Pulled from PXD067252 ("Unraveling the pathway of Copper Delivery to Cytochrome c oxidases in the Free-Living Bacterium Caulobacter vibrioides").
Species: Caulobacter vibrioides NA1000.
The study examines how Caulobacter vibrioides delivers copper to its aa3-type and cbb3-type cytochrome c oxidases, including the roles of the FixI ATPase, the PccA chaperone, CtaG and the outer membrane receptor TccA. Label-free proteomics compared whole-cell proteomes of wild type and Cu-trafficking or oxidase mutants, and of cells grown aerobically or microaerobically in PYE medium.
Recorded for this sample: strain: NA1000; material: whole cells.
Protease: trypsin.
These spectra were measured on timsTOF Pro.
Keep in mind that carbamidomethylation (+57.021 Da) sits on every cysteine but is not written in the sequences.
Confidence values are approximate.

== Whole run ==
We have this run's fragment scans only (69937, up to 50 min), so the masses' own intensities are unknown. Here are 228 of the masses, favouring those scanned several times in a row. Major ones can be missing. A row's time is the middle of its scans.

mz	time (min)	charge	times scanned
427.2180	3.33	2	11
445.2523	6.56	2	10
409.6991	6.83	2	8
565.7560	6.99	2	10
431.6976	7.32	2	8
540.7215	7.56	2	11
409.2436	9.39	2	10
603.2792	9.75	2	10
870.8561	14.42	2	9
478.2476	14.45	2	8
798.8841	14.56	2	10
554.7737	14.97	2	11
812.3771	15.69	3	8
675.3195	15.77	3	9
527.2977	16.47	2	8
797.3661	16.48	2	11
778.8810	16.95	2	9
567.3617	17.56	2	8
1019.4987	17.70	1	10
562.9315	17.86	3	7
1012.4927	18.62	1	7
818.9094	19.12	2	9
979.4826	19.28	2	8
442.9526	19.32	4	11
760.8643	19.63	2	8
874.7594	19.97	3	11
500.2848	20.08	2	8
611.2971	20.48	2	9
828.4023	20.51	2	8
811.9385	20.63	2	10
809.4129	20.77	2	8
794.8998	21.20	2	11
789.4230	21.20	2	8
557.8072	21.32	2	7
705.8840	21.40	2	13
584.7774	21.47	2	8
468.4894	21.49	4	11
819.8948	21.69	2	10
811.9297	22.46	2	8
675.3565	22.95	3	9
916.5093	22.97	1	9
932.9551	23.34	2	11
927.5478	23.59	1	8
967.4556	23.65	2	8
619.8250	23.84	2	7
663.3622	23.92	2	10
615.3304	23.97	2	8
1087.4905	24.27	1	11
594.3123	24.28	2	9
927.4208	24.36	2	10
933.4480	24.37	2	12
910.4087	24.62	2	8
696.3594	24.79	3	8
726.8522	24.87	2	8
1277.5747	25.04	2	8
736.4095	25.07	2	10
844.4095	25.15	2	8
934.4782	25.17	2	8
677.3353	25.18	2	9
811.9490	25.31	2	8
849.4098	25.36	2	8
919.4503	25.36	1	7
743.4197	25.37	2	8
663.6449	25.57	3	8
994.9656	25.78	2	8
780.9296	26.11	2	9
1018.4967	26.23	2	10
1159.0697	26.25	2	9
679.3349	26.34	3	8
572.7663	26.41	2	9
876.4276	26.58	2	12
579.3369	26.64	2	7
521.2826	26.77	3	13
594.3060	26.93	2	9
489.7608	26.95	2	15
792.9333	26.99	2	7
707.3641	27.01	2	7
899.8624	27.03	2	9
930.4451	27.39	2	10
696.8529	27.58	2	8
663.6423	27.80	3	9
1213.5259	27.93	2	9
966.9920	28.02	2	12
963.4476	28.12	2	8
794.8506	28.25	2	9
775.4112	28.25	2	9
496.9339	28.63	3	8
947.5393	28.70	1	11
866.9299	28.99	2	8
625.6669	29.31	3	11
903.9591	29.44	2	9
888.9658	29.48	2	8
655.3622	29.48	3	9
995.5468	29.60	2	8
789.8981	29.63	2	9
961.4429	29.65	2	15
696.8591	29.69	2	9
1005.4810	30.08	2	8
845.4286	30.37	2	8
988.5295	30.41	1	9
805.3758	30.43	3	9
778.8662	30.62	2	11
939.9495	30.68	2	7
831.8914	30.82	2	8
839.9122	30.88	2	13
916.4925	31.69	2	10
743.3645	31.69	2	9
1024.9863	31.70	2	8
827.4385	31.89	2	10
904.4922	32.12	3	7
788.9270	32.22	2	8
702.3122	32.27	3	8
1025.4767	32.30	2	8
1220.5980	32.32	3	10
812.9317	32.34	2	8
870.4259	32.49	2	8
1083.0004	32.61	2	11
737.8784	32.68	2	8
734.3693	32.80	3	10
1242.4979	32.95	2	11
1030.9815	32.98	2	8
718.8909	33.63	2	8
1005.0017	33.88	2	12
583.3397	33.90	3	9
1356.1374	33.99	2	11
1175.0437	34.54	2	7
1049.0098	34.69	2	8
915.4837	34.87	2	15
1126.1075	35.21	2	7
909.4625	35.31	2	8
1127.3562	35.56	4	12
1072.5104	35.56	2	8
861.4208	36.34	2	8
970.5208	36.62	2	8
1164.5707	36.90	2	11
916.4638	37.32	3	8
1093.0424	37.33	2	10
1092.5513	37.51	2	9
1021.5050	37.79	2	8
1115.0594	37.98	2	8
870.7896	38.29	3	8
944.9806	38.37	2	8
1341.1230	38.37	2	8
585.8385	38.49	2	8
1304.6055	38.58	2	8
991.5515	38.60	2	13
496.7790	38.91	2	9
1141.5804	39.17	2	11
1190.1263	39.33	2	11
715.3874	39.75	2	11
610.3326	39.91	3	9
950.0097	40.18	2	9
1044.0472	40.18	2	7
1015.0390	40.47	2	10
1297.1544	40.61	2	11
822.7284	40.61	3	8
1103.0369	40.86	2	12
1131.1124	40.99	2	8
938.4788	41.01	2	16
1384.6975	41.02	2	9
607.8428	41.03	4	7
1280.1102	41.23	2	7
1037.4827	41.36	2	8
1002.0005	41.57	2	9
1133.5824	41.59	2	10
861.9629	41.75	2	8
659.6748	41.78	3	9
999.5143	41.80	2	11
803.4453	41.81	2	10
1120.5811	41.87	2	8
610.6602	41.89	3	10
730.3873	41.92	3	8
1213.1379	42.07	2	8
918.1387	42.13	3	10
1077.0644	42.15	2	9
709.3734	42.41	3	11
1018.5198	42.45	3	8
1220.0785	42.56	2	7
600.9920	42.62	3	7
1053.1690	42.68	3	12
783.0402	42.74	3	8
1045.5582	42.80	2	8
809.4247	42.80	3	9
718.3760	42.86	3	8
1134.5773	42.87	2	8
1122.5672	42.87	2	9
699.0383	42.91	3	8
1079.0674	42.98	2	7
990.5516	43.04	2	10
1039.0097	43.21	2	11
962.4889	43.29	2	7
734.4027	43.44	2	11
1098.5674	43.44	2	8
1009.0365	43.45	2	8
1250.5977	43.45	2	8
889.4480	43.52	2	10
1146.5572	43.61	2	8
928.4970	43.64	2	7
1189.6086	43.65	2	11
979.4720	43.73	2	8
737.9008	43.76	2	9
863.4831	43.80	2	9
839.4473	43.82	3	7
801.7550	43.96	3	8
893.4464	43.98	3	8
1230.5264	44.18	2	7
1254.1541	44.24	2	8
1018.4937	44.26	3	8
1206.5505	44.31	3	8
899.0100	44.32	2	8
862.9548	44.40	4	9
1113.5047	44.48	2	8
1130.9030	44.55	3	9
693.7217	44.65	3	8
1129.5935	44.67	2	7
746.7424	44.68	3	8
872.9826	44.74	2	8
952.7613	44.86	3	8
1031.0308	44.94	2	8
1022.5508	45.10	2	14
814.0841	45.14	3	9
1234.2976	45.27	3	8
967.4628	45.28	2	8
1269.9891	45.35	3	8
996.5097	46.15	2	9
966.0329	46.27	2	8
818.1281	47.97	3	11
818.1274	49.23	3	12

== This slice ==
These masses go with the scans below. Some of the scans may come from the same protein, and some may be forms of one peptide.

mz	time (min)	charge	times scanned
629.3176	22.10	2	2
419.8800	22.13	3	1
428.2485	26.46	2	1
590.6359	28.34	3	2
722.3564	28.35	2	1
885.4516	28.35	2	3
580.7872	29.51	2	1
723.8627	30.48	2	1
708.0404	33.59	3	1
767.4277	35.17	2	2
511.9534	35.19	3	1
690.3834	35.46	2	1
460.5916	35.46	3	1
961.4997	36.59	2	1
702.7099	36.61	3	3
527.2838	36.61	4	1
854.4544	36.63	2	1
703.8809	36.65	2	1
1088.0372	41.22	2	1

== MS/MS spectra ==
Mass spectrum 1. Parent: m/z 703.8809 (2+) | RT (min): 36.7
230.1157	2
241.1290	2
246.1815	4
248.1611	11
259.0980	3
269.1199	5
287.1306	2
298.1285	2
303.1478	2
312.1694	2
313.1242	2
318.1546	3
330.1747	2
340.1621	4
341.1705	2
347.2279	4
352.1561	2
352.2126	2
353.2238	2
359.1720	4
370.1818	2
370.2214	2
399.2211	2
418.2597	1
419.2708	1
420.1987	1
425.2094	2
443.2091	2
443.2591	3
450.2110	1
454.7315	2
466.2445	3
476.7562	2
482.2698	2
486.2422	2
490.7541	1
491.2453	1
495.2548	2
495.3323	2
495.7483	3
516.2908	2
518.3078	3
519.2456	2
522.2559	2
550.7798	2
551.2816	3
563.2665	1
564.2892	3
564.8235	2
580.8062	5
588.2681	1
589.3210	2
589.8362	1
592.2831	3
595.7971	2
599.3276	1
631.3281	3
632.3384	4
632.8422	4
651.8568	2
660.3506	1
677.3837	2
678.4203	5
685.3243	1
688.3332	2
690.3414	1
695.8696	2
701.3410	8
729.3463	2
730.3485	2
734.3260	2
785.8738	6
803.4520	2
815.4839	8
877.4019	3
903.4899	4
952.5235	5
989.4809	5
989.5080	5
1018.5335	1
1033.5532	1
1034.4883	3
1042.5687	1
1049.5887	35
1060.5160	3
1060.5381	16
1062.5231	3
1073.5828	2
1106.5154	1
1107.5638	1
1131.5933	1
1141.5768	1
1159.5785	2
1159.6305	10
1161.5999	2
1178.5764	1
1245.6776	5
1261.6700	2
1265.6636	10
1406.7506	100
Assignments: 248.16 -> y2, 347.23 -> y3, 418.26 -> y4, 678.42 -> y6, 815.48 -> y7, 952.52 -> y8, 1049.59 -> y9, 589.32 -> y10++, 632.84 -> y11++, 230.12 -> b3, 592.28 -> b6, 729.35 -> b7, 989.51 -> b9, 495.25 -> b9++, 1060.54 -> b10, 1159.58 -> b11, 516.29 -> y9-H2O++, 1159.63 -> y10-H2O, 580.81 -> y10-NH3++, 340.16 -> b4-H2O, 486.24 -> b9-H2O++, 522.26 -> b10-NH3++, 1141.58 -> b11-H2O, 564.29 -> a6, 1406.75 -> p, 450.21 -> SQPH internal, 519.25 -> PHHF internal
Top candidate: AASQPHHFLAVTK
Posterior probability: 0.99
Protein: Phospho-2-dehydro-3-deoxyheptonate aldolase (CCNA_01463, A0A0H3C6M7)

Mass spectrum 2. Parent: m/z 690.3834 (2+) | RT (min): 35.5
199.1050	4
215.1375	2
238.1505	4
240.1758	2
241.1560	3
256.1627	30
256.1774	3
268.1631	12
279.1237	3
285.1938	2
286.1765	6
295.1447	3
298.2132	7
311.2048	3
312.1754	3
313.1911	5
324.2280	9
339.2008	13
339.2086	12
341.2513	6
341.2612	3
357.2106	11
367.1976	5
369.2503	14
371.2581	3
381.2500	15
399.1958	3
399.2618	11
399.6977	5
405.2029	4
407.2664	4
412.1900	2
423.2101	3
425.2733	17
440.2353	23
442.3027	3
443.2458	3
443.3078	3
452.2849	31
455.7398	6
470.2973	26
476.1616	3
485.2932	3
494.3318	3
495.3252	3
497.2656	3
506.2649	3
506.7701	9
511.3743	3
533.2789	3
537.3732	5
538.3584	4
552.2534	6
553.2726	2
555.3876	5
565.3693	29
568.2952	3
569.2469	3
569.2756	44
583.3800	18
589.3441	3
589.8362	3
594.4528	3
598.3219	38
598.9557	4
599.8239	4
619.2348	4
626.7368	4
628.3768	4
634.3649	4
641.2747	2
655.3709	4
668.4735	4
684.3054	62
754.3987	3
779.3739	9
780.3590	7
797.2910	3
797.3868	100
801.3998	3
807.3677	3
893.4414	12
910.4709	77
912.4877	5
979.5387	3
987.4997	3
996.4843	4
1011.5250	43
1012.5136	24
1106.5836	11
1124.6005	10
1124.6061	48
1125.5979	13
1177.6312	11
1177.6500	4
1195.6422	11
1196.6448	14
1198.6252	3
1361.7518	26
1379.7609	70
Assignments: 312.18 -> y2, 440.24 -> y3, 569.28 -> y4, 684.31 -> y5, 797.39 -> y6, 399.20 -> y6++, 910.47 -> y7, 455.74 -> y7++, 1011.53 -> y8, 506.26 -> y8++, 1124.61 -> y9, 1195.64 -> y10, 598.32 -> y10++, 256.16 -> b3, 369.25 -> b4, 470.30 -> b5, 583.38 -> b6, 423.21 -> y3-NH3, 552.25 -> y4-NH3, 779.37 -> y6-H2O, 780.36 -> y6-NH3, 893.44 -> y7-NH3, 497.27 -> y8-H2O++, 1106.58 -> y9-H2O, 1177.63 -> y10-H2O, 238.15 -> b3-H2O, 452.28 -> b5-H2O, 565.37 -> b6-H2O, 341.25 -> a4, 442.30 -> a5, 555.39 -> a6, 1379.76 -> p, 215.14 -> LT internal, 268.16 -> ALT-H2O internal, 286.18 -> ALT internal, 298.21 -> LAL internal, 399.26 -> LALT internal, 443.25 -> TIID internal, 1196.64 -> y10 isotope
Top candidate: ALALTIIDEQHR
Posterior probability: 0.99
Protein: ATP-dependent DNA helicase recG (recG, A0A0H3C9J8)

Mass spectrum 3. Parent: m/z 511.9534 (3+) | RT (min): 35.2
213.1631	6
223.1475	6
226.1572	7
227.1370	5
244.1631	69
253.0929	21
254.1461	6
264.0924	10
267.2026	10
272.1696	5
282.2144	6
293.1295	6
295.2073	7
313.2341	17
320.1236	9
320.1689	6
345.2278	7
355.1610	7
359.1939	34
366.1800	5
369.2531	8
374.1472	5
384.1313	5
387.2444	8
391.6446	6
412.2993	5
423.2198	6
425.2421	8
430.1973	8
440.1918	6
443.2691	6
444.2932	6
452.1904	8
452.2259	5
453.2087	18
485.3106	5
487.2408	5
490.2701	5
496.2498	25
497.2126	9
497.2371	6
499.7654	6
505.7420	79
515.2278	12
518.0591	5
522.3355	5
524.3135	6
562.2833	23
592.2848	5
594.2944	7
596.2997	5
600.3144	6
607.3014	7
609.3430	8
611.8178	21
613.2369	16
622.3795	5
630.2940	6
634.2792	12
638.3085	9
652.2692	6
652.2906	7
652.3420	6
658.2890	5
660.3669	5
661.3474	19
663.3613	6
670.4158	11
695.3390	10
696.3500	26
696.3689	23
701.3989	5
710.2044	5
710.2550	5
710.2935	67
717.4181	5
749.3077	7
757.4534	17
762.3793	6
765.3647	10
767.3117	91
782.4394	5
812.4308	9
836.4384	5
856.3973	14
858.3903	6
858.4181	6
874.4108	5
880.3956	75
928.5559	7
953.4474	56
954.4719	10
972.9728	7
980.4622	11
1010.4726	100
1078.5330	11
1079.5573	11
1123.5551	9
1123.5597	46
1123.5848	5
Assignments: 244.16 -> y2, 359.19 -> y3, 496.25 -> y4, 609.34 -> y5, 696.37 -> y6, 856.40 -> y7, 953.45 -> y8, 1010.47 -> y9, 505.74 -> y9++, 1123.56 -> y10, 562.28 -> y10++, 611.82 -> y11++, 661.35 -> y12++, 213.16 -> b2, 226.16 -> y2-H2O, 227.14 -> y2-NH3, 652.34 -> y12-H2O++, 366.18 -> IHD internal, 369.25 -> VVIG internal, 453.21 -> SIHD internal, 710.29 -> PCSIHD internal
Top candidate: LVVVIGPCSIHDPK
Posterior probability: 0.99
Protein: Phospho-2-dehydro-3-deoxyheptonate aldolase (CCNA_01463, A0A0H3C6M7)

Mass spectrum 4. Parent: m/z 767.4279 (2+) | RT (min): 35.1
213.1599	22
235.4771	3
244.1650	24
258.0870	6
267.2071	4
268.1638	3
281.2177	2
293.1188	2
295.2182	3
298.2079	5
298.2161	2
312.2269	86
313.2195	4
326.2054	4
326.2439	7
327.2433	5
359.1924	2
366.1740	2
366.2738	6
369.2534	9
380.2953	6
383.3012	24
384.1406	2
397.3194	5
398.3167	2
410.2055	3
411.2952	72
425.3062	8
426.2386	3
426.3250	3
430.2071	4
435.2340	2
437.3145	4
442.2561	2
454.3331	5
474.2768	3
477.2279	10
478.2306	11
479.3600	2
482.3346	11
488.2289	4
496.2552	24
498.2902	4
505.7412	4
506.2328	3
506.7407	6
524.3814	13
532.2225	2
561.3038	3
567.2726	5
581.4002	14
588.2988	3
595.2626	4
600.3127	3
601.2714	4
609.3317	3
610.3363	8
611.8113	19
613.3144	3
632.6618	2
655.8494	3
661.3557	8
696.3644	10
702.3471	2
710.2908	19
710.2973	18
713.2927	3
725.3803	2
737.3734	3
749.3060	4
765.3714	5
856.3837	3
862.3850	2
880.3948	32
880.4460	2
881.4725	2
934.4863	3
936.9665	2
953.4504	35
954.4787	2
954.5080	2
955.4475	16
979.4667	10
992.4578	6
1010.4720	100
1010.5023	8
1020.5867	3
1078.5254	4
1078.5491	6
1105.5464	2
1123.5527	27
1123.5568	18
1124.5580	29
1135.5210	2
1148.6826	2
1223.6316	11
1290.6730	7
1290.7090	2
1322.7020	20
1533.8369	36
Same neutral mass as scan 3, in a different charge state and at about the same time. Shared peaks include that scan's y6, y7, y8, y9, y9++, y10, y11++ and y12++.
Assignments: 244.17 -> y2, 359.19 -> y3, 496.26 -> y4, 609.33 -> y5, 696.36 -> y6, 856.38 -> y7, 953.45 -> y8, 477.23 -> y8++, 1010.47 -> y9, 505.74 -> y9++, 1123.56 -> y10, 611.81 -> y11++, 661.36 -> y12++, 213.16 -> b2, 312.23 -> b3, 411.30 -> b4, 524.38 -> b5, 581.40 -> b6, 1290.67 -> b12, 992.46 -> y9-H2O, 1105.55 -> y10-H2O, 1020.59 -> b10-H2O, 383.30 -> a4, 1533.84 -> p, 268.16 -> IGP internal, 366.17 -> IHD internal, 595.26 -> PCSIH internal, 710.29 -> PCSIHD internal
Top candidate: LVVVIGPCSIHDPK
Posterior probability: 0.99
Protein: Phospho-2-dehydro-3-deoxyheptonate aldolase (CCNA_01463, A0A0H3C6M7)

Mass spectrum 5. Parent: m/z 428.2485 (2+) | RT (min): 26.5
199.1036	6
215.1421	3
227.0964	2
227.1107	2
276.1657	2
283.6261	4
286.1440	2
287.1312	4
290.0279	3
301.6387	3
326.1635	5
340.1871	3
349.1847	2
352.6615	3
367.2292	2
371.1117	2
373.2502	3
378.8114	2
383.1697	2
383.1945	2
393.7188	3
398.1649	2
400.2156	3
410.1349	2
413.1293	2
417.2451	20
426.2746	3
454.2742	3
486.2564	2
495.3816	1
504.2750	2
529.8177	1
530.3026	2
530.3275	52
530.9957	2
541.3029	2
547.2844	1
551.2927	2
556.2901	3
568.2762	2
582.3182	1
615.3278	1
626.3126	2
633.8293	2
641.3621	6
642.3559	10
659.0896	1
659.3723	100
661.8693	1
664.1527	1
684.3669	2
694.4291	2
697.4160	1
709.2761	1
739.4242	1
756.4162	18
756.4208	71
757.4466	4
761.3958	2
Assignments: 417.25 -> y3, 530.33 -> y4, 659.37 -> y5, 756.42 -> y6, 287.13 -> y2-NH3, 400.22 -> y3-NH3, 641.36 -> y5-H2O, 642.36 -> y5-NH3, 340.19 -> PEI internal
Top candidate: VPEIIER
Posterior probability: 0.99
Protein: ATP-dependent DNA helicase recG (recG, A0A0H3C9J8)

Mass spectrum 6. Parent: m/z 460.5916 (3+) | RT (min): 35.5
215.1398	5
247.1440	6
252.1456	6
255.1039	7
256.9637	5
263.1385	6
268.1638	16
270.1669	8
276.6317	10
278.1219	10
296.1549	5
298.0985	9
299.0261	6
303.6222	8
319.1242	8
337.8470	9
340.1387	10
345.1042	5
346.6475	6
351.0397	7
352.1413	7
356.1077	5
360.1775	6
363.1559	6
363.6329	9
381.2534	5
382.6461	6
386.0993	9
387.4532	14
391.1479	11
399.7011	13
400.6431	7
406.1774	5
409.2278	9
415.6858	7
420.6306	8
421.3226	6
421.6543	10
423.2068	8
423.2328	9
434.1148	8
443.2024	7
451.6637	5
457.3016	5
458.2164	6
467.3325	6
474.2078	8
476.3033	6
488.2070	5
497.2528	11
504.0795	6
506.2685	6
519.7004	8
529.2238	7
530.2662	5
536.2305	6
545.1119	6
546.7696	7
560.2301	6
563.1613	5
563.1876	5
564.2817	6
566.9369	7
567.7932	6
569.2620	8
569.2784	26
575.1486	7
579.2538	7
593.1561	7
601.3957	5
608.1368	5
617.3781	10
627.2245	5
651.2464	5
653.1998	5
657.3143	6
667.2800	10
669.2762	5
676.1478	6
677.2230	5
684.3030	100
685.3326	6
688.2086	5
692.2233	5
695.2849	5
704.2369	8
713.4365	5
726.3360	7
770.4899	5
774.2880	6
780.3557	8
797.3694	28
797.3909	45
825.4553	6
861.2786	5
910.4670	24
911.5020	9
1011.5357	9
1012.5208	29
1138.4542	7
The same neutral mass as scan 2, in a different charge state and at about the same time. Recurring here: scan 2's y4, y5, y6, y7, y8 and y8++.
Assignments: 569.28 -> y4, 684.30 -> y5, 797.39 -> y6, 910.47 -> y7, 1011.54 -> y8, 506.27 -> y8++, 423.21 -> y3-NH3, 276.63 -> y4-NH3++, 667.28 -> y5-NH3, 780.36 -> y6-NH3, 497.25 -> y8-H2O++
Top candidate: ALALTIIDEQHR
Posterior probability: 0.90
Protein: ATP-dependent DNA helicase recG (recG, A0A0H3C9J8)

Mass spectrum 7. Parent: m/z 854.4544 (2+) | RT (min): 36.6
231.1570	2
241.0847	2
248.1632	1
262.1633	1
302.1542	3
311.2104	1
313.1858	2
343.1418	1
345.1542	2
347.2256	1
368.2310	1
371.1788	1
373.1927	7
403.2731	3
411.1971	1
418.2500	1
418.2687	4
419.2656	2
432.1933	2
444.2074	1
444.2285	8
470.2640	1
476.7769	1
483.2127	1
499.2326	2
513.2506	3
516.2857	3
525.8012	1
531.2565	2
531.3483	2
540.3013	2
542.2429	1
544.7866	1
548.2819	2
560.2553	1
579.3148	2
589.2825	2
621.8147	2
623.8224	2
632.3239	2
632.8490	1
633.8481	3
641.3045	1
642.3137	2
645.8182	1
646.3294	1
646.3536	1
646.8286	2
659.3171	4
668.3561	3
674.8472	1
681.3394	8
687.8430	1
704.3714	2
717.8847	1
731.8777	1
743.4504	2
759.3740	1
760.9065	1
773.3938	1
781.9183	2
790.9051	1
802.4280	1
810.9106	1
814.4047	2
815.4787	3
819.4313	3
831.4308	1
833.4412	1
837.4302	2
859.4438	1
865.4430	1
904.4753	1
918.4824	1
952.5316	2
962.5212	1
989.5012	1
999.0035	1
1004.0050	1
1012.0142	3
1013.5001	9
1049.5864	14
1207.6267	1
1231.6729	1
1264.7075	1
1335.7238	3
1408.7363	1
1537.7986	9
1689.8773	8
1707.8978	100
Compared with scan 1, this peptide measures about 301.15 Da heavier. The peaks in common include scan 1's y2, y3, y4, y7, y8, y9 and y11++. Shifted by that mass, divided by the ion's charge: scan 1's b3 to 531.26 (b6 here), b9++ to 645.82 (b12++ here).
Assignments: 248.16 -> y2, 347.23 -> y3, 418.27 -> y4, 531.35 -> y5, 815.48 -> y7, 952.53 -> y8, 476.78 -> y8++, 1049.59 -> y9, 632.85 -> y11++, 1335.72 -> y12, 668.36 -> y12++, 1537.80 -> y14, 302.15 -> b3, 373.19 -> b4, 444.23 -> b5, 531.26 -> b6, 659.32 -> b7, 589.28 -> b11++, 645.82 -> b12++, 681.34 -> b13++, 516.29 -> y9-H2O++, 513.25 -> b6-H2O, 641.30 -> b7-H2O, 1707.90 -> p
Top candidate: AVMAASQPHHFLAVTK
Posterior probability: 0.99
Protein: Phospho-2-dehydro-3-deoxyheptonate aldolase (CCNA_01463, A0A0H3C6M7)

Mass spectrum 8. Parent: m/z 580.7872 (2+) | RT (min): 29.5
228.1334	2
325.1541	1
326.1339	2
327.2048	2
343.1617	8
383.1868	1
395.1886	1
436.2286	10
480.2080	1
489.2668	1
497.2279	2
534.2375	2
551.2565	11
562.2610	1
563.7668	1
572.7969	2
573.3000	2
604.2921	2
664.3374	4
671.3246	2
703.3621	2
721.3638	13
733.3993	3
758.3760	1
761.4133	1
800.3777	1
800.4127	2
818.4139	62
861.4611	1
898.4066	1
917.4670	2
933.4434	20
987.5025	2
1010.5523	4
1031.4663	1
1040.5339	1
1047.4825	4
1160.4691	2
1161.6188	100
Assignments: 436.23 -> y4, 551.26 -> y5, 664.34 -> y6, 721.36 -> y7, 818.41 -> y8, 933.44 -> y9, 1047.48 -> y10, 228.13 -> b2, 343.16 -> b3, 497.23 -> b5, 534.24 -> y5-NH3, 703.36 -> y7-H2O, 800.41 -> y8-H2O, 325.15 -> b3-H2O, 326.13 -> b3-NH3, 480.21 -> b5-NH3
Top candidate: INDPGLDGGFR
Posterior probability: 0.99
Protein: Phospho-2-dehydro-3-deoxyheptonate aldolase (CCNA_01463, A0A0H3C6M7)

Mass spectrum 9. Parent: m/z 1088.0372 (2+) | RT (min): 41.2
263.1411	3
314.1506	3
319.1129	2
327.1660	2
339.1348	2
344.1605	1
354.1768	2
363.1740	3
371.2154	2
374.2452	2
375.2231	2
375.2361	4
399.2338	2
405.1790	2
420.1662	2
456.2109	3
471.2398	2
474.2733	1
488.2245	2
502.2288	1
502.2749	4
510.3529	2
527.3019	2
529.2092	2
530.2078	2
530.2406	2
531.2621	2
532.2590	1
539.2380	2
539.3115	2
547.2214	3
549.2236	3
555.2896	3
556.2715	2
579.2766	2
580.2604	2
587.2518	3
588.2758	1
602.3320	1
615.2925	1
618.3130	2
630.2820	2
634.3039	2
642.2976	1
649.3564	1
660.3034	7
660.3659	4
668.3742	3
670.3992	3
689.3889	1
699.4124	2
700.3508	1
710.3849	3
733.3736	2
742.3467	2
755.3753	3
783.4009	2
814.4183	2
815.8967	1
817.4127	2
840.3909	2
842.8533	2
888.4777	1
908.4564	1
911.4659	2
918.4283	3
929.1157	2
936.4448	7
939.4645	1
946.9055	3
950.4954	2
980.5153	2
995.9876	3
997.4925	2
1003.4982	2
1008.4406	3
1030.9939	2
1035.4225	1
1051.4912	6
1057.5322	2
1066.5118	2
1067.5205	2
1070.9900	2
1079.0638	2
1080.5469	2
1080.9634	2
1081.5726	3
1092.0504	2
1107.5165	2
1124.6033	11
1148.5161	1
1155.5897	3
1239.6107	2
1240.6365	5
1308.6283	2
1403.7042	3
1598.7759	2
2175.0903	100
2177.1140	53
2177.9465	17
Assignments: 502.27 -> y4, 817.41 -> y7, 1124.60 -> y10, 1239.61 -> y11, 547.22 -> b5, 660.30 -> b6, 936.44 -> b8, 1051.49 -> b9, 1148.52 -> b10, 529.21 -> b5-H2O, 642.30 -> b6-H2O, 755.38 -> b7-H2O, 918.43 -> b8-H2O, 908.46 -> a8
Top candidate: ESACVLLYDPPLSEVAQQR
Posterior probability: 0.90
Protein: ATP-dependent DNA helicase recG (recG, A0A0H3C9J8)

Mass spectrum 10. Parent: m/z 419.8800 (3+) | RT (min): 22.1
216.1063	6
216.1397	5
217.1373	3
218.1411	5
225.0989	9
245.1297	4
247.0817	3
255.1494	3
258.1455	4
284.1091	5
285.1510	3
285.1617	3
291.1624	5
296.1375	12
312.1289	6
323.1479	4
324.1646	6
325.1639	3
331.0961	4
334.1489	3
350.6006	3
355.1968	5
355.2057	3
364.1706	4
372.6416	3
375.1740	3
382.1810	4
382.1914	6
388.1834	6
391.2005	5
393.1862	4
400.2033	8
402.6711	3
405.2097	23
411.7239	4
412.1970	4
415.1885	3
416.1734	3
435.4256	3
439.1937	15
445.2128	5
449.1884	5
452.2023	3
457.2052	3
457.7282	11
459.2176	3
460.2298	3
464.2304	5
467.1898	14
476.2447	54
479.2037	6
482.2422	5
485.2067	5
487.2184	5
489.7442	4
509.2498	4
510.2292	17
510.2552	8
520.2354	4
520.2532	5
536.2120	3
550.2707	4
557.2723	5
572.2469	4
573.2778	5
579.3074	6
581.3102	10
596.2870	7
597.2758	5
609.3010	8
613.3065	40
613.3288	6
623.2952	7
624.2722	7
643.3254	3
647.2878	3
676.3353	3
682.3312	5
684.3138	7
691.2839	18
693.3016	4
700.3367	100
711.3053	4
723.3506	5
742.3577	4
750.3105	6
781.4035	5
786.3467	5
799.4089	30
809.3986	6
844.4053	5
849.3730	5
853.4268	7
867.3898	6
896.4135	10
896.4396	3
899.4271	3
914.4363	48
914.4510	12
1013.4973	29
Assignments: 291.16 -> y3, 405.21 -> y4, 476.24 -> y5, 613.31 -> y6, 700.34 -> y7, 799.41 -> y8, 400.20 -> y8++, 914.44 -> y9, 457.73 -> y9++, 1013.50 -> y10, 245.13 -> b2, 853.43 -> b8, 388.18 -> y4-NH3, 459.22 -> y5-NH3, 596.29 -> y6-NH3, 682.33 -> y7-H2O, 781.40 -> y8-H2O, 391.20 -> y8-H2O++, 896.41 -> y9-H2O, 217.14 -> a2, 225.10 -> SH internal, 296.14 -> SHA internal, 323.15 -> HAN internal, 324.16 -> VSH internal, 439.19 -> DVSH internal, 445.21 -> MVDV internal
Top candidate: LMVDVSHANSGK
Posterior probability: 0.50
Other contenders: IMVDVSHANSGK [0.50]
Mass alone cannot separate the I and L versions.
Protein: Phospho-2-dehydro-3-deoxyheptonate aldolase (CCNA_01463, A0A0H3C6M7)

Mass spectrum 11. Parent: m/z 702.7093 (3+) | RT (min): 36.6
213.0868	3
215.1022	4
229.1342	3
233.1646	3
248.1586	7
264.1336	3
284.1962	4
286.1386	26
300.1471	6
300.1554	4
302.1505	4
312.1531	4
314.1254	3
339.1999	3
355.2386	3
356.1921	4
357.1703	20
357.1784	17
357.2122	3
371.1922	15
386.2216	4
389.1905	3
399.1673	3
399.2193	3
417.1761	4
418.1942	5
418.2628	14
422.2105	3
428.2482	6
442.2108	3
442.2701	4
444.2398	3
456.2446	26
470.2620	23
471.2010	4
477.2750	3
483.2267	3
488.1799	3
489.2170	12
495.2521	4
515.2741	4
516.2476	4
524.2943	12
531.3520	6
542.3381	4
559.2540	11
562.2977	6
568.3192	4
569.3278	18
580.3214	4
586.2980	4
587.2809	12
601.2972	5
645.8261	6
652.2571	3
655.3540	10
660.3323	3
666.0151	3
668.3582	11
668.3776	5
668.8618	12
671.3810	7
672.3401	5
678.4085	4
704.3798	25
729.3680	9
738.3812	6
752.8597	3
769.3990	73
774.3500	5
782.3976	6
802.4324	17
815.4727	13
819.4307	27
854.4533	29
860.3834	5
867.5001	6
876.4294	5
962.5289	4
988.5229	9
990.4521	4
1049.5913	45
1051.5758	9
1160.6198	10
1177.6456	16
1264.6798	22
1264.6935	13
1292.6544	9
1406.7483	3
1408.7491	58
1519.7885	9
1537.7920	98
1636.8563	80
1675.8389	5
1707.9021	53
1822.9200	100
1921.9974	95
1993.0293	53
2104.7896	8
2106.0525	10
Relative to scan 7, this peptide measures about 398.21 Da heavier. The peaks in common include that scan's y2, y4, y5, y7, y9, y12++ and y14.
Assignments: 248.16 -> y2, 418.26 -> y4, 531.35 -> y5, 678.41 -> y6, 815.47 -> y7, 1049.59 -> y9, 1177.65 -> y10, 1264.68 -> y11, 668.36 -> y12++, 1406.75 -> y13, 1537.79 -> y14, 769.40 -> y14++, 1636.86 -> y15, 1707.90 -> y16, 854.45 -> y16++, 1822.92 -> y17, 1922.00 -> y18, 1993.03 -> y19, 284.20 -> b3, 399.22 -> b4, 470.26 -> b5, 569.33 -> b6, 1160.62 -> y10-NH3, 580.32 -> y10-H2O++, 1519.79 -> y14-H2O, 988.52 -> y19-NH3++, 215.10 -> VD internal, 286.14 -> AVD internal, 302.15 -> AVM internal, 357.18 -> AVDA internal, 417.18 -> DAVM internal, 668.86 -> y12++ isotope
Top candidate: IAVDAVMAASQPHHFLAVTK
Posterior probability: 0.99
Protein: Phospho-2-dehydro-3-deoxyheptonate aldolase (CCNA_01463, A0A0H3C6M7)

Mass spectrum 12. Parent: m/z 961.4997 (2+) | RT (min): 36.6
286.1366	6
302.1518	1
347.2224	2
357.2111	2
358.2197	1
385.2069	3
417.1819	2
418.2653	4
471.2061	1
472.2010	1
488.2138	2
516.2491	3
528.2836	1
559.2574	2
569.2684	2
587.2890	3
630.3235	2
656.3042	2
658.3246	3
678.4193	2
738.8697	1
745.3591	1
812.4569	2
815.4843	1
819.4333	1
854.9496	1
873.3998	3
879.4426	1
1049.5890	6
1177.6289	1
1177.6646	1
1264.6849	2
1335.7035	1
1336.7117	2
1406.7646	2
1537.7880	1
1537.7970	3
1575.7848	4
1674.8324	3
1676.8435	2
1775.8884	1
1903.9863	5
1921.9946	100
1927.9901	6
Relative to scan 11, this peptide measures about 184.12 Da lighter. Shared peaks include that scan's y4, y6, y7, y9, y10, y11, y13 and y14. Moved by the same mass: scan 11's b5 to 286.14 (b3 here), b6 to 385.21 (b4 here), y5 to 347.22 (y3 here).
Assignments: 347.22 -> y3, 418.27 -> y4, 678.42 -> y6, 815.48 -> y7, 1049.59 -> y9, 1177.66 -> y10, 1264.68 -> y11, 1335.70 -> y12, 1406.76 -> y13, 1537.80 -> y14, 286.14 -> b3, 385.21 -> b4, 516.25 -> b5, 587.29 -> b6, 658.32 -> b7, 745.36 -> b8, 873.40 -> b9, 1575.78 -> b15, 1674.83 -> b16, 1775.89 -> b17, 569.27 -> b6-H2O, 879.44 -> b17-H2O++, 357.21 -> a4, 1921.99 -> p, 302.15 -> AVM internal, 417.18 -> DAVM internal, 1336.71 -> y12 isotope
Top candidate: VDAVMAASQPHHFLAVTK
Posterior probability: 0.99
Protein: Phospho-2-dehydro-3-deoxyheptonate aldolase (CCNA_01463, A0A0H3C6M7)

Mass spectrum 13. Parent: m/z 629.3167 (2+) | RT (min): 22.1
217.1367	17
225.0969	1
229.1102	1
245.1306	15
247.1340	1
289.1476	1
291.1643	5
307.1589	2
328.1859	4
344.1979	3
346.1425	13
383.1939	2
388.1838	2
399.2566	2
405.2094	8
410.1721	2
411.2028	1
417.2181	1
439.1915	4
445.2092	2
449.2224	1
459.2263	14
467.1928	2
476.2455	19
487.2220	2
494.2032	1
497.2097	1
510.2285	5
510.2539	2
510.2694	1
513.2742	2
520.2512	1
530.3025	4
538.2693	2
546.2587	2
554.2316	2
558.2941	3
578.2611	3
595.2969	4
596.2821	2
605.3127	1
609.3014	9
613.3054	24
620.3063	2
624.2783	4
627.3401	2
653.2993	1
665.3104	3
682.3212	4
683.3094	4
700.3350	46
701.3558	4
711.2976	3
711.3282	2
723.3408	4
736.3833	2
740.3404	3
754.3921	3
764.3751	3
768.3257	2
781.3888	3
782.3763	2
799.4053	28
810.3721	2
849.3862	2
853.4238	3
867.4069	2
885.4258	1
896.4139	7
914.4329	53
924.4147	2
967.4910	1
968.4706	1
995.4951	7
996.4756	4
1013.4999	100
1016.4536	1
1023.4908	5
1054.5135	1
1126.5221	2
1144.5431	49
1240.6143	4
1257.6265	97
Assignments: 291.16 -> y3, 405.21 -> y4, 476.25 -> y5, 613.31 -> y6, 307.16 -> y6++, 700.34 -> y7, 799.41 -> y8, 914.43 -> y9, 1013.50 -> y10, 1144.54 -> y11, 245.13 -> b2, 344.20 -> b3, 459.23 -> b4, 558.29 -> b5, 853.42 -> b8, 388.18 -> y4-NH3, 595.30 -> y6-H2O, 596.28 -> y6-NH3, 682.32 -> y7-H2O, 683.31 -> y7-NH3, 781.39 -> y8-H2O, 896.41 -> y9-H2O, 995.50 -> y10-H2O, 996.48 -> y10-NH3, 1126.52 -> y11-H2O, 764.38 -> b7-H2O, 217.14 -> a2, 530.30 -> a5, 620.31 -> p-H2O++, 1257.63 -> p, 225.10 -> SH internal, 346.14 -> MVD internal, 439.19 -> DVSH internal, 445.21 -> MVDV internal
Top candidate: LMVDVSHANSGK
Posterior probability: 0.50
Other contenders: IMVDVSHANSGK [0.50]
Mass alone cannot separate the I and L versions.
Protein: Phospho-2-dehydro-3-deoxyheptonate aldolase (CCNA_01463, A0A0H3C6M7)

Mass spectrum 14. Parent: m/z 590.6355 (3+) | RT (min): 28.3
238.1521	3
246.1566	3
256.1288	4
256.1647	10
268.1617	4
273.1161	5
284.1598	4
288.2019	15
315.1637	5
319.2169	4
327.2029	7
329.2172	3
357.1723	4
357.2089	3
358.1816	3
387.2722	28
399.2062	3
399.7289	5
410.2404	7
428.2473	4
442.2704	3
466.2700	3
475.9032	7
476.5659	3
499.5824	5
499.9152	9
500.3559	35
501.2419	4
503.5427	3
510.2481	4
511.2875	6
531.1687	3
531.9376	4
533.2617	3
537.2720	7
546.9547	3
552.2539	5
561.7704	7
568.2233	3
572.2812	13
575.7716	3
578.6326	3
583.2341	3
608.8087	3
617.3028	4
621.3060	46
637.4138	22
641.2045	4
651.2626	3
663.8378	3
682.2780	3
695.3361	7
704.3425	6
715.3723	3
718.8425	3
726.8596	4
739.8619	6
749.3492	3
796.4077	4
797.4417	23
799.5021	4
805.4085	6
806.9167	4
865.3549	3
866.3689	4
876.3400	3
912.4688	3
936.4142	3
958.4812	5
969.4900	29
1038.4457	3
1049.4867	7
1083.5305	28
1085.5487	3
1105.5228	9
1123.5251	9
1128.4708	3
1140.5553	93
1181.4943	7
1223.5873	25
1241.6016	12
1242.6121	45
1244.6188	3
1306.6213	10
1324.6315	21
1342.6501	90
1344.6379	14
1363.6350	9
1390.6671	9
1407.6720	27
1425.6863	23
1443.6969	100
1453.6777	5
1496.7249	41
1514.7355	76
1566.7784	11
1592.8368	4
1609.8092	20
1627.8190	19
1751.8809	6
Assignments: 288.20 -> y2, 387.27 -> y3, 500.36 -> y4, 637.41 -> y5, 797.44 -> y6, 912.47 -> y7, 969.49 -> y8, 1083.53 -> y9, 1140.56 -> y10, 1241.60 -> y11, 621.31 -> y11++, 1342.65 -> y12, 1443.70 -> y13, 1514.74 -> y14, 1627.82 -> y15, 256.16 -> b3, 327.20 -> b4, 428.25 -> b5, 533.26 -> y9-H2O++, 1123.53 -> y10-NH3, 561.77 -> y10-H2O++, 1223.59 -> y11-H2O, 1324.63 -> y12-H2O, 1425.69 -> y13-H2O, 1496.72 -> y14-H2O, 1609.81 -> y15-H2O, 805.41 -> y15-H2O++, 238.15 -> b3-H2O, 410.24 -> b5-H2O, 511.29 -> b6-H2O, 273.12 -> TGN internal, 510.25 -> CHLV internal
Top candidate: AAIATTTGNGDCHLVLR
Posterior probability: 0.99
Protein: Phospho-2-dehydro-3-deoxyheptonate aldolase (CCNA_01463, A0A0H3C6M7)

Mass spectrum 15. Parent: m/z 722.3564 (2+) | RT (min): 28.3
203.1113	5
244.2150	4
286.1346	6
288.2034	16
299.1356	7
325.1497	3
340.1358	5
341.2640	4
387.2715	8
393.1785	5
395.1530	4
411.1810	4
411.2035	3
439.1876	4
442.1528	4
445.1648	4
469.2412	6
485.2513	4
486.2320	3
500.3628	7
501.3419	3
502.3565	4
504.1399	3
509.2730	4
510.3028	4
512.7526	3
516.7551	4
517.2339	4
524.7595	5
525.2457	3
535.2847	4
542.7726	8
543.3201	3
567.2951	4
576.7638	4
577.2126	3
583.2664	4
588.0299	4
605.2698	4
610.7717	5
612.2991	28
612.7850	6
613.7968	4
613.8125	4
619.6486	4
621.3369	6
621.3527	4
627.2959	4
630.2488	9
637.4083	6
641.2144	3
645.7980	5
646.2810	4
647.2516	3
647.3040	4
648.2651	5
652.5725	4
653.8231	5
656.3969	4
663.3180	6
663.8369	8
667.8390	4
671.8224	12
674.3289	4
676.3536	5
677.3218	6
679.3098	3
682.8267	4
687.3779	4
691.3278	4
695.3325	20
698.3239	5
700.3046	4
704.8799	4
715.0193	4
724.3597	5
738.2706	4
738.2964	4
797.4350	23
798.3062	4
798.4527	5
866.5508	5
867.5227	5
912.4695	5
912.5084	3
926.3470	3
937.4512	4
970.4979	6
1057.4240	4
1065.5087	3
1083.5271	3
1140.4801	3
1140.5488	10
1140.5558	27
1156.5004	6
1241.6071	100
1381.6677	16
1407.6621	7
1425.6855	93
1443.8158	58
Relative to scan 14, the neutral mass is about 326.19 Da lighter. Recurring here: that scan's y3, y4, y5, y6, y7, y9, y10 and y11.
Assignments: 288.20 -> y2, 387.27 -> y3, 500.36 -> y4, 637.41 -> y5, 797.44 -> y6, 912.47 -> y7, 485.25 -> y8++, 1083.53 -> y9, 1140.56 -> y10, 1241.61 -> y11, 671.82 -> y12++, 647.25 -> b7, 1057.42 -> b10, 1156.50 -> b11, 1065.51 -> y9-H2O, 612.30 -> y11-H2O++, 612.79 -> y11-NH3++, 663.32 -> y12-NH3++, 286.13 -> b3-H2O, 630.25 -> b7-NH3, 926.35 -> b9-H2O, 411.18 -> CHL internal
Top candidate: TTTGNGDCHLVLR
Posterior probability: 0.99
Protein: Phospho-2-dehydro-3-deoxyheptonate aldolase (CCNA_01463, A0A0H3C6M7)

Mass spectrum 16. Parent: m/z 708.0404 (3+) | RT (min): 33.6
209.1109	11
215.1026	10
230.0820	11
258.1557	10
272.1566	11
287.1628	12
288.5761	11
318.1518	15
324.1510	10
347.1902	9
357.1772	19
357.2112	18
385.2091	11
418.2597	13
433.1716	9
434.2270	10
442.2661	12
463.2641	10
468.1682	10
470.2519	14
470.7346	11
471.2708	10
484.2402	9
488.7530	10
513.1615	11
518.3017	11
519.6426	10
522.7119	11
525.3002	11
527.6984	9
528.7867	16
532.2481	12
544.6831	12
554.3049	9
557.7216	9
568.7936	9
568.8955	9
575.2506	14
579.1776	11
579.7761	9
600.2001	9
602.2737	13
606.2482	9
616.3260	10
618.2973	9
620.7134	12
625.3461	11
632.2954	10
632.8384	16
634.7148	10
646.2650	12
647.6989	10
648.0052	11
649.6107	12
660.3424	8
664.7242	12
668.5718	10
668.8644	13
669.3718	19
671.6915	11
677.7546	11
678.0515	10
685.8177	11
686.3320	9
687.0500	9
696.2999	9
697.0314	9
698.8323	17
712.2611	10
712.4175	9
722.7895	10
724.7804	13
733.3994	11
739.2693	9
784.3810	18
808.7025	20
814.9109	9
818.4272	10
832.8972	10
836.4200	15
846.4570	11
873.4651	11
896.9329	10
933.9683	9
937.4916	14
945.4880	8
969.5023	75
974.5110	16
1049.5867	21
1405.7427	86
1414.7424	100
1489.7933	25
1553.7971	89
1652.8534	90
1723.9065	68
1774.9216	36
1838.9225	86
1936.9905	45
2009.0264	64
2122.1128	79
Relative to scan 11, this peptide measures about 15.99 Da heavier. Recurring here: that scan's b5, y4 and y9. Moved by the same mass: that scan's y14 to 1553.80, y15 to 1652.85, y16 to 1723.91, y17 to 1838.92, y19 to 2009.03.
Assignments: 418.26 -> y4, 1049.59 -> y9, 525.30 -> y9++, 632.84 -> y11++, 1553.80 -> y14, 1652.85 -> y15, 1723.91 -> y16, 1838.92 -> y17, 969.50 -> y18++, 2009.03 -> y19, 470.25 -> b5, 945.49 -> b10, 1489.79 -> y14-CH4SO, 818.43 -> y15-NH3++, 1774.92 -> y17-CH4SO, 442.27 -> a5, 2122.11 -> p, 357.18 -> AVDA internal, 385.21 -> VDAV internal, 433.17 -> DAVM[Oxidation] internal
Top candidate: IAVDAVM[Oxidation]AASQPHHFLAVTK
Posterior probability: 0.99
Protein: Phospho-2-dehydro-3-deoxyheptonate aldolase (CCNA_01463, A0A0H3C6M7)

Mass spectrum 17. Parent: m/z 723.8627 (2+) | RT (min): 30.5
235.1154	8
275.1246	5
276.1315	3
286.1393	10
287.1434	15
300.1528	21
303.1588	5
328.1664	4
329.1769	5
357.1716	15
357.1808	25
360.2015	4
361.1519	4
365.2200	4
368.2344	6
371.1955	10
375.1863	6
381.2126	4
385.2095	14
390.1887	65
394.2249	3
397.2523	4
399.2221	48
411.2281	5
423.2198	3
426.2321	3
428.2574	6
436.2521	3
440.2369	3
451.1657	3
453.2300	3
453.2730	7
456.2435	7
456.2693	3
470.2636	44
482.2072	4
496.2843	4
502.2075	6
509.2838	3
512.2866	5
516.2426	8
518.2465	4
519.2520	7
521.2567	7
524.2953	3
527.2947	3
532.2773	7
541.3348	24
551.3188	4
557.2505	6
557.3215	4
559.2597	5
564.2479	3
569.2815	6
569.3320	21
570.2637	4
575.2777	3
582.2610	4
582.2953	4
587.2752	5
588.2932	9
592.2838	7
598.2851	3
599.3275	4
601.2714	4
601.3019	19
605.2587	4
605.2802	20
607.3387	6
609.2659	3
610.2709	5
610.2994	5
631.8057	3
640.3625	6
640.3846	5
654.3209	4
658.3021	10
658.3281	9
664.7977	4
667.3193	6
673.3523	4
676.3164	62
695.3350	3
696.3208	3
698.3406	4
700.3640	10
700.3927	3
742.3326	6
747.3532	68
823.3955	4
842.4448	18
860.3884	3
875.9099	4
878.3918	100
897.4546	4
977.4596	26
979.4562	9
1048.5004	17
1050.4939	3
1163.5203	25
Relative to scan 11, the neutral mass is about 659.40 Da lighter. Recurring here: that scan's b4, b5 and b6. Moved by the same mass: scan 11's y9 to 390.19 (y3 here), y10 to 518.25 (y4 here), y11 to 605.28 (y5 here), y13 to 747.35 (y7 here), y14 to 878.39 (y8 here).
Assignments: 390.19 -> y3, 518.25 -> y4, 605.28 -> y5, 676.32 -> y6, 747.35 -> y7, 878.39 -> y8, 977.46 -> y9, 1048.50 -> y10, 1163.52 -> y11, 582.26 -> y11++, 631.81 -> y12++, 667.32 -> y13++, 399.22 -> b4, 470.26 -> b5, 569.33 -> b6, 700.36 -> b7, 842.44 -> b9, 275.12 -> y2-H2O, 587.28 -> y5-H2O, 658.30 -> y6-H2O, 860.39 -> y8-H2O, 516.24 -> y10-NH3++, 381.21 -> b4-H2O, 551.32 -> b6-H2O, 541.33 -> a6, 286.14 -> AVD internal, 361.15 -> MAAS internal, 385.21 -> VDAV internal
Top candidate: IAVDAVMAASQPHH
Posterior probability: 0.99
Protein: Phospho-2-dehydro-3-deoxyheptonate aldolase (CCNA_01463, A0A0H3C6M7)

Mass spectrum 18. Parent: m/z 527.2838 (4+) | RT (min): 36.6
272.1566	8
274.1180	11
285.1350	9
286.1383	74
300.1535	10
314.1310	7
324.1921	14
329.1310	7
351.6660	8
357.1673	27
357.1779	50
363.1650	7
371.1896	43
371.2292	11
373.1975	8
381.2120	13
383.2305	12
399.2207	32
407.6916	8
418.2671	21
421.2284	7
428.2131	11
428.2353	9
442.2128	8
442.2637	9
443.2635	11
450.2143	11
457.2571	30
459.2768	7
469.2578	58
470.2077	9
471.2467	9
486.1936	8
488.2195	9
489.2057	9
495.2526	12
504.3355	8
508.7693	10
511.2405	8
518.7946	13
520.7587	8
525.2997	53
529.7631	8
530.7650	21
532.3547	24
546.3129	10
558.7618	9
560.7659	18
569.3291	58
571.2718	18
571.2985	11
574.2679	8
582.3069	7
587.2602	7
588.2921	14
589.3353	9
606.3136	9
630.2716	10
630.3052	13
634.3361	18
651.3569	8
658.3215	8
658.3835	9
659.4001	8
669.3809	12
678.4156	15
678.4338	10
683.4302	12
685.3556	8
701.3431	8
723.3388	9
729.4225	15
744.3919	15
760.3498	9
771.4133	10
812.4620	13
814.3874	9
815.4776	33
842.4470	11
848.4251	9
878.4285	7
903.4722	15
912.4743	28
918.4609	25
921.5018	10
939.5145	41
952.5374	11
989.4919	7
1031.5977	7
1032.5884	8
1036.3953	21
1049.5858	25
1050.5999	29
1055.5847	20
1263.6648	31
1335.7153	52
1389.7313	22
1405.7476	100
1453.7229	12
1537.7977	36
The same neutral mass as scan 11, in a different charge state and at about the same time. Shared peaks include that scan's b4, b6, y4, y6, y7, y9 and y14.
Assignments: 418.27 -> y4, 678.42 -> y6, 815.48 -> y7, 952.54 -> y8, 1049.59 -> y9, 525.30 -> y9++, 589.34 -> y10++, 1335.72 -> y12, 1537.80 -> y14, 399.22 -> b4, 569.33 -> b6, 771.41 -> b8, 842.45 -> b9, 1389.73 -> y13-NH3, 381.21 -> b4-H2O, 371.23 -> a4, 286.14 -> AVD internal, 357.18 -> AVDA internal, 469.26 -> HFLA internal
Top candidate: IAVDAVMAASQPHHFLAVTK
Posterior probability: 0.99
Protein: Phospho-2-dehydro-3-deoxyheptonate aldolase (CCNA_01463, A0A0H3C6M7)

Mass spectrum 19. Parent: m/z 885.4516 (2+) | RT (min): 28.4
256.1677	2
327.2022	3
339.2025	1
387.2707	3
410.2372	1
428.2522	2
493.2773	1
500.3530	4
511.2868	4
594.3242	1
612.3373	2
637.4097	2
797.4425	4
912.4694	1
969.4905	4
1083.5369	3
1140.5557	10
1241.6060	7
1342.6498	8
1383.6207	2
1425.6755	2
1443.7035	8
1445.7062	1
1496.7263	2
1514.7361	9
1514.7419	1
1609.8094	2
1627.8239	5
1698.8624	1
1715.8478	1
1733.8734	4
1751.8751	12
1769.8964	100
The same neutral mass as scan 14, at another charge and at about the same time. Recurring here: that scan's y8, y9, y10, y11, y12, y13, y14 and y15.
Assignments: 387.27 -> y3, 500.35 -> y4, 637.41 -> y5, 797.44 -> y6, 912.47 -> y7, 969.49 -> y8, 1083.54 -> y9, 1140.56 -> y10, 1241.61 -> y11, 1342.65 -> y12, 1443.70 -> y13, 1514.74 -> y14, 1627.82 -> y15, 1698.86 -> y16, 256.17 -> b3, 327.20 -> b4, 428.25 -> b5, 1383.62 -> b14, 1425.68 -> y13-H2O, 1496.73 -> y14-H2O, 1609.81 -> y15-H2O, 410.24 -> b5-H2O, 511.29 -> b6-H2O, 612.34 -> b7-H2O, 1769.90 -> p
Top candidate: AAIATTTGNGDCHLVLR
Posterior probability: 0.99
Protein: Phospho-2-dehydro-3-deoxyheptonate aldolase (CCNA_01463, A0A0H3C6M7)

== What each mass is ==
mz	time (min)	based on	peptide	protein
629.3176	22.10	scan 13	LMVDVSHANSGK (I or L uncertain)	Phospho-2-dehydro-3-deoxyheptonate aldolase (A0A0H3C6M7)
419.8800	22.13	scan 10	LMVDVSHANSGK (I or L uncertain)	Phospho-2-dehydro-3-deoxyheptonate aldolase (A0A0H3C6M7)
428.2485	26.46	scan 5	VPEIIER	recG
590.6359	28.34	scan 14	AAIATTTGNGDCHLVLR	Phospho-2-dehydro-3-deoxyheptonate aldolase (A0A0H3C6M7)
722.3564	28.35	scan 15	TTTGNGDCHLVLR	Phospho-2-dehydro-3-deoxyheptonate aldolase (A0A0H3C6M7)
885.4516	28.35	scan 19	AAIATTTGNGDCHLVLR	Phospho-2-dehydro-3-deoxyheptonate aldolase (A0A0H3C6M7)
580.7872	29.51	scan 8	INDPGLDGGFR	Phospho-2-dehydro-3-deoxyheptonate aldolase (A0A0H3C6M7)
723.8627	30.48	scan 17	IAVDAVMAASQPHH	Phospho-2-dehydro-3-deoxyheptonate aldolase (A0A0H3C6M7)
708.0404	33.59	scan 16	IAVDAVM[Oxidation]AASQPHHFLAVTK	Phospho-2-dehydro-3-deoxyheptonate aldolase (A0A0H3C6M7)
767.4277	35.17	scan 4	LVVVIGPCSIHDPK	Phospho-2-dehydro-3-deoxyheptonate aldolase (A0A0H3C6M7)
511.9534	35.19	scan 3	LVVVIGPCSIHDPK	Phospho-2-dehydro-3-deoxyheptonate aldolase (A0A0H3C6M7)
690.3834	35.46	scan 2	ALALTIIDEQHR	recG
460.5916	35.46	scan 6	ALALTIIDEQHR	recG
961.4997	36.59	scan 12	VDAVMAASQPHHFLAVTK	Phospho-2-dehydro-3-deoxyheptonate aldolase (A0A0H3C6M7)
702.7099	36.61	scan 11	IAVDAVMAASQPHHFLAVTK	Phospho-2-dehydro-3-deoxyheptonate aldolase (A0A0H3C6M7)
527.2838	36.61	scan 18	IAVDAVMAASQPHHFLAVTK	Phospho-2-dehydro-3-deoxyheptonate aldolase (A0A0H3C6M7)
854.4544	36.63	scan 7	AVMAASQPHHFLAVTK	Phospho-2-dehydro-3-deoxyheptonate aldolase (A0A0H3C6M7)
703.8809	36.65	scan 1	AASQPHHFLAVTK	Phospho-2-dehydro-3-deoxyheptonate aldolase (A0A0H3C6M7)
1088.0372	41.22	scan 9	ESACVLLYDPPLSEVAQQR	recG

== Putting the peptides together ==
- Scans 1, 3, 4, 7, 8, 10, 11, 12, 13, 14, 15, 16, 17, 18 and 19: 10 peptides of Phospho-2-dehydro-3-deoxyheptonate aldolase (CCNA_01463, A0A0H3C6M7). These scans cover residues 65-78, 119-129, 206-225, 229-245 and 273-284 of its 369 residues.
- Scans 2, 5, 6 and 9: 3 peptides of ATP-dependent DNA helicase recG (recG, A0A0H3C9J8). These scans cover residues 388-399, 467-473 and 587-605 of its 698 residues.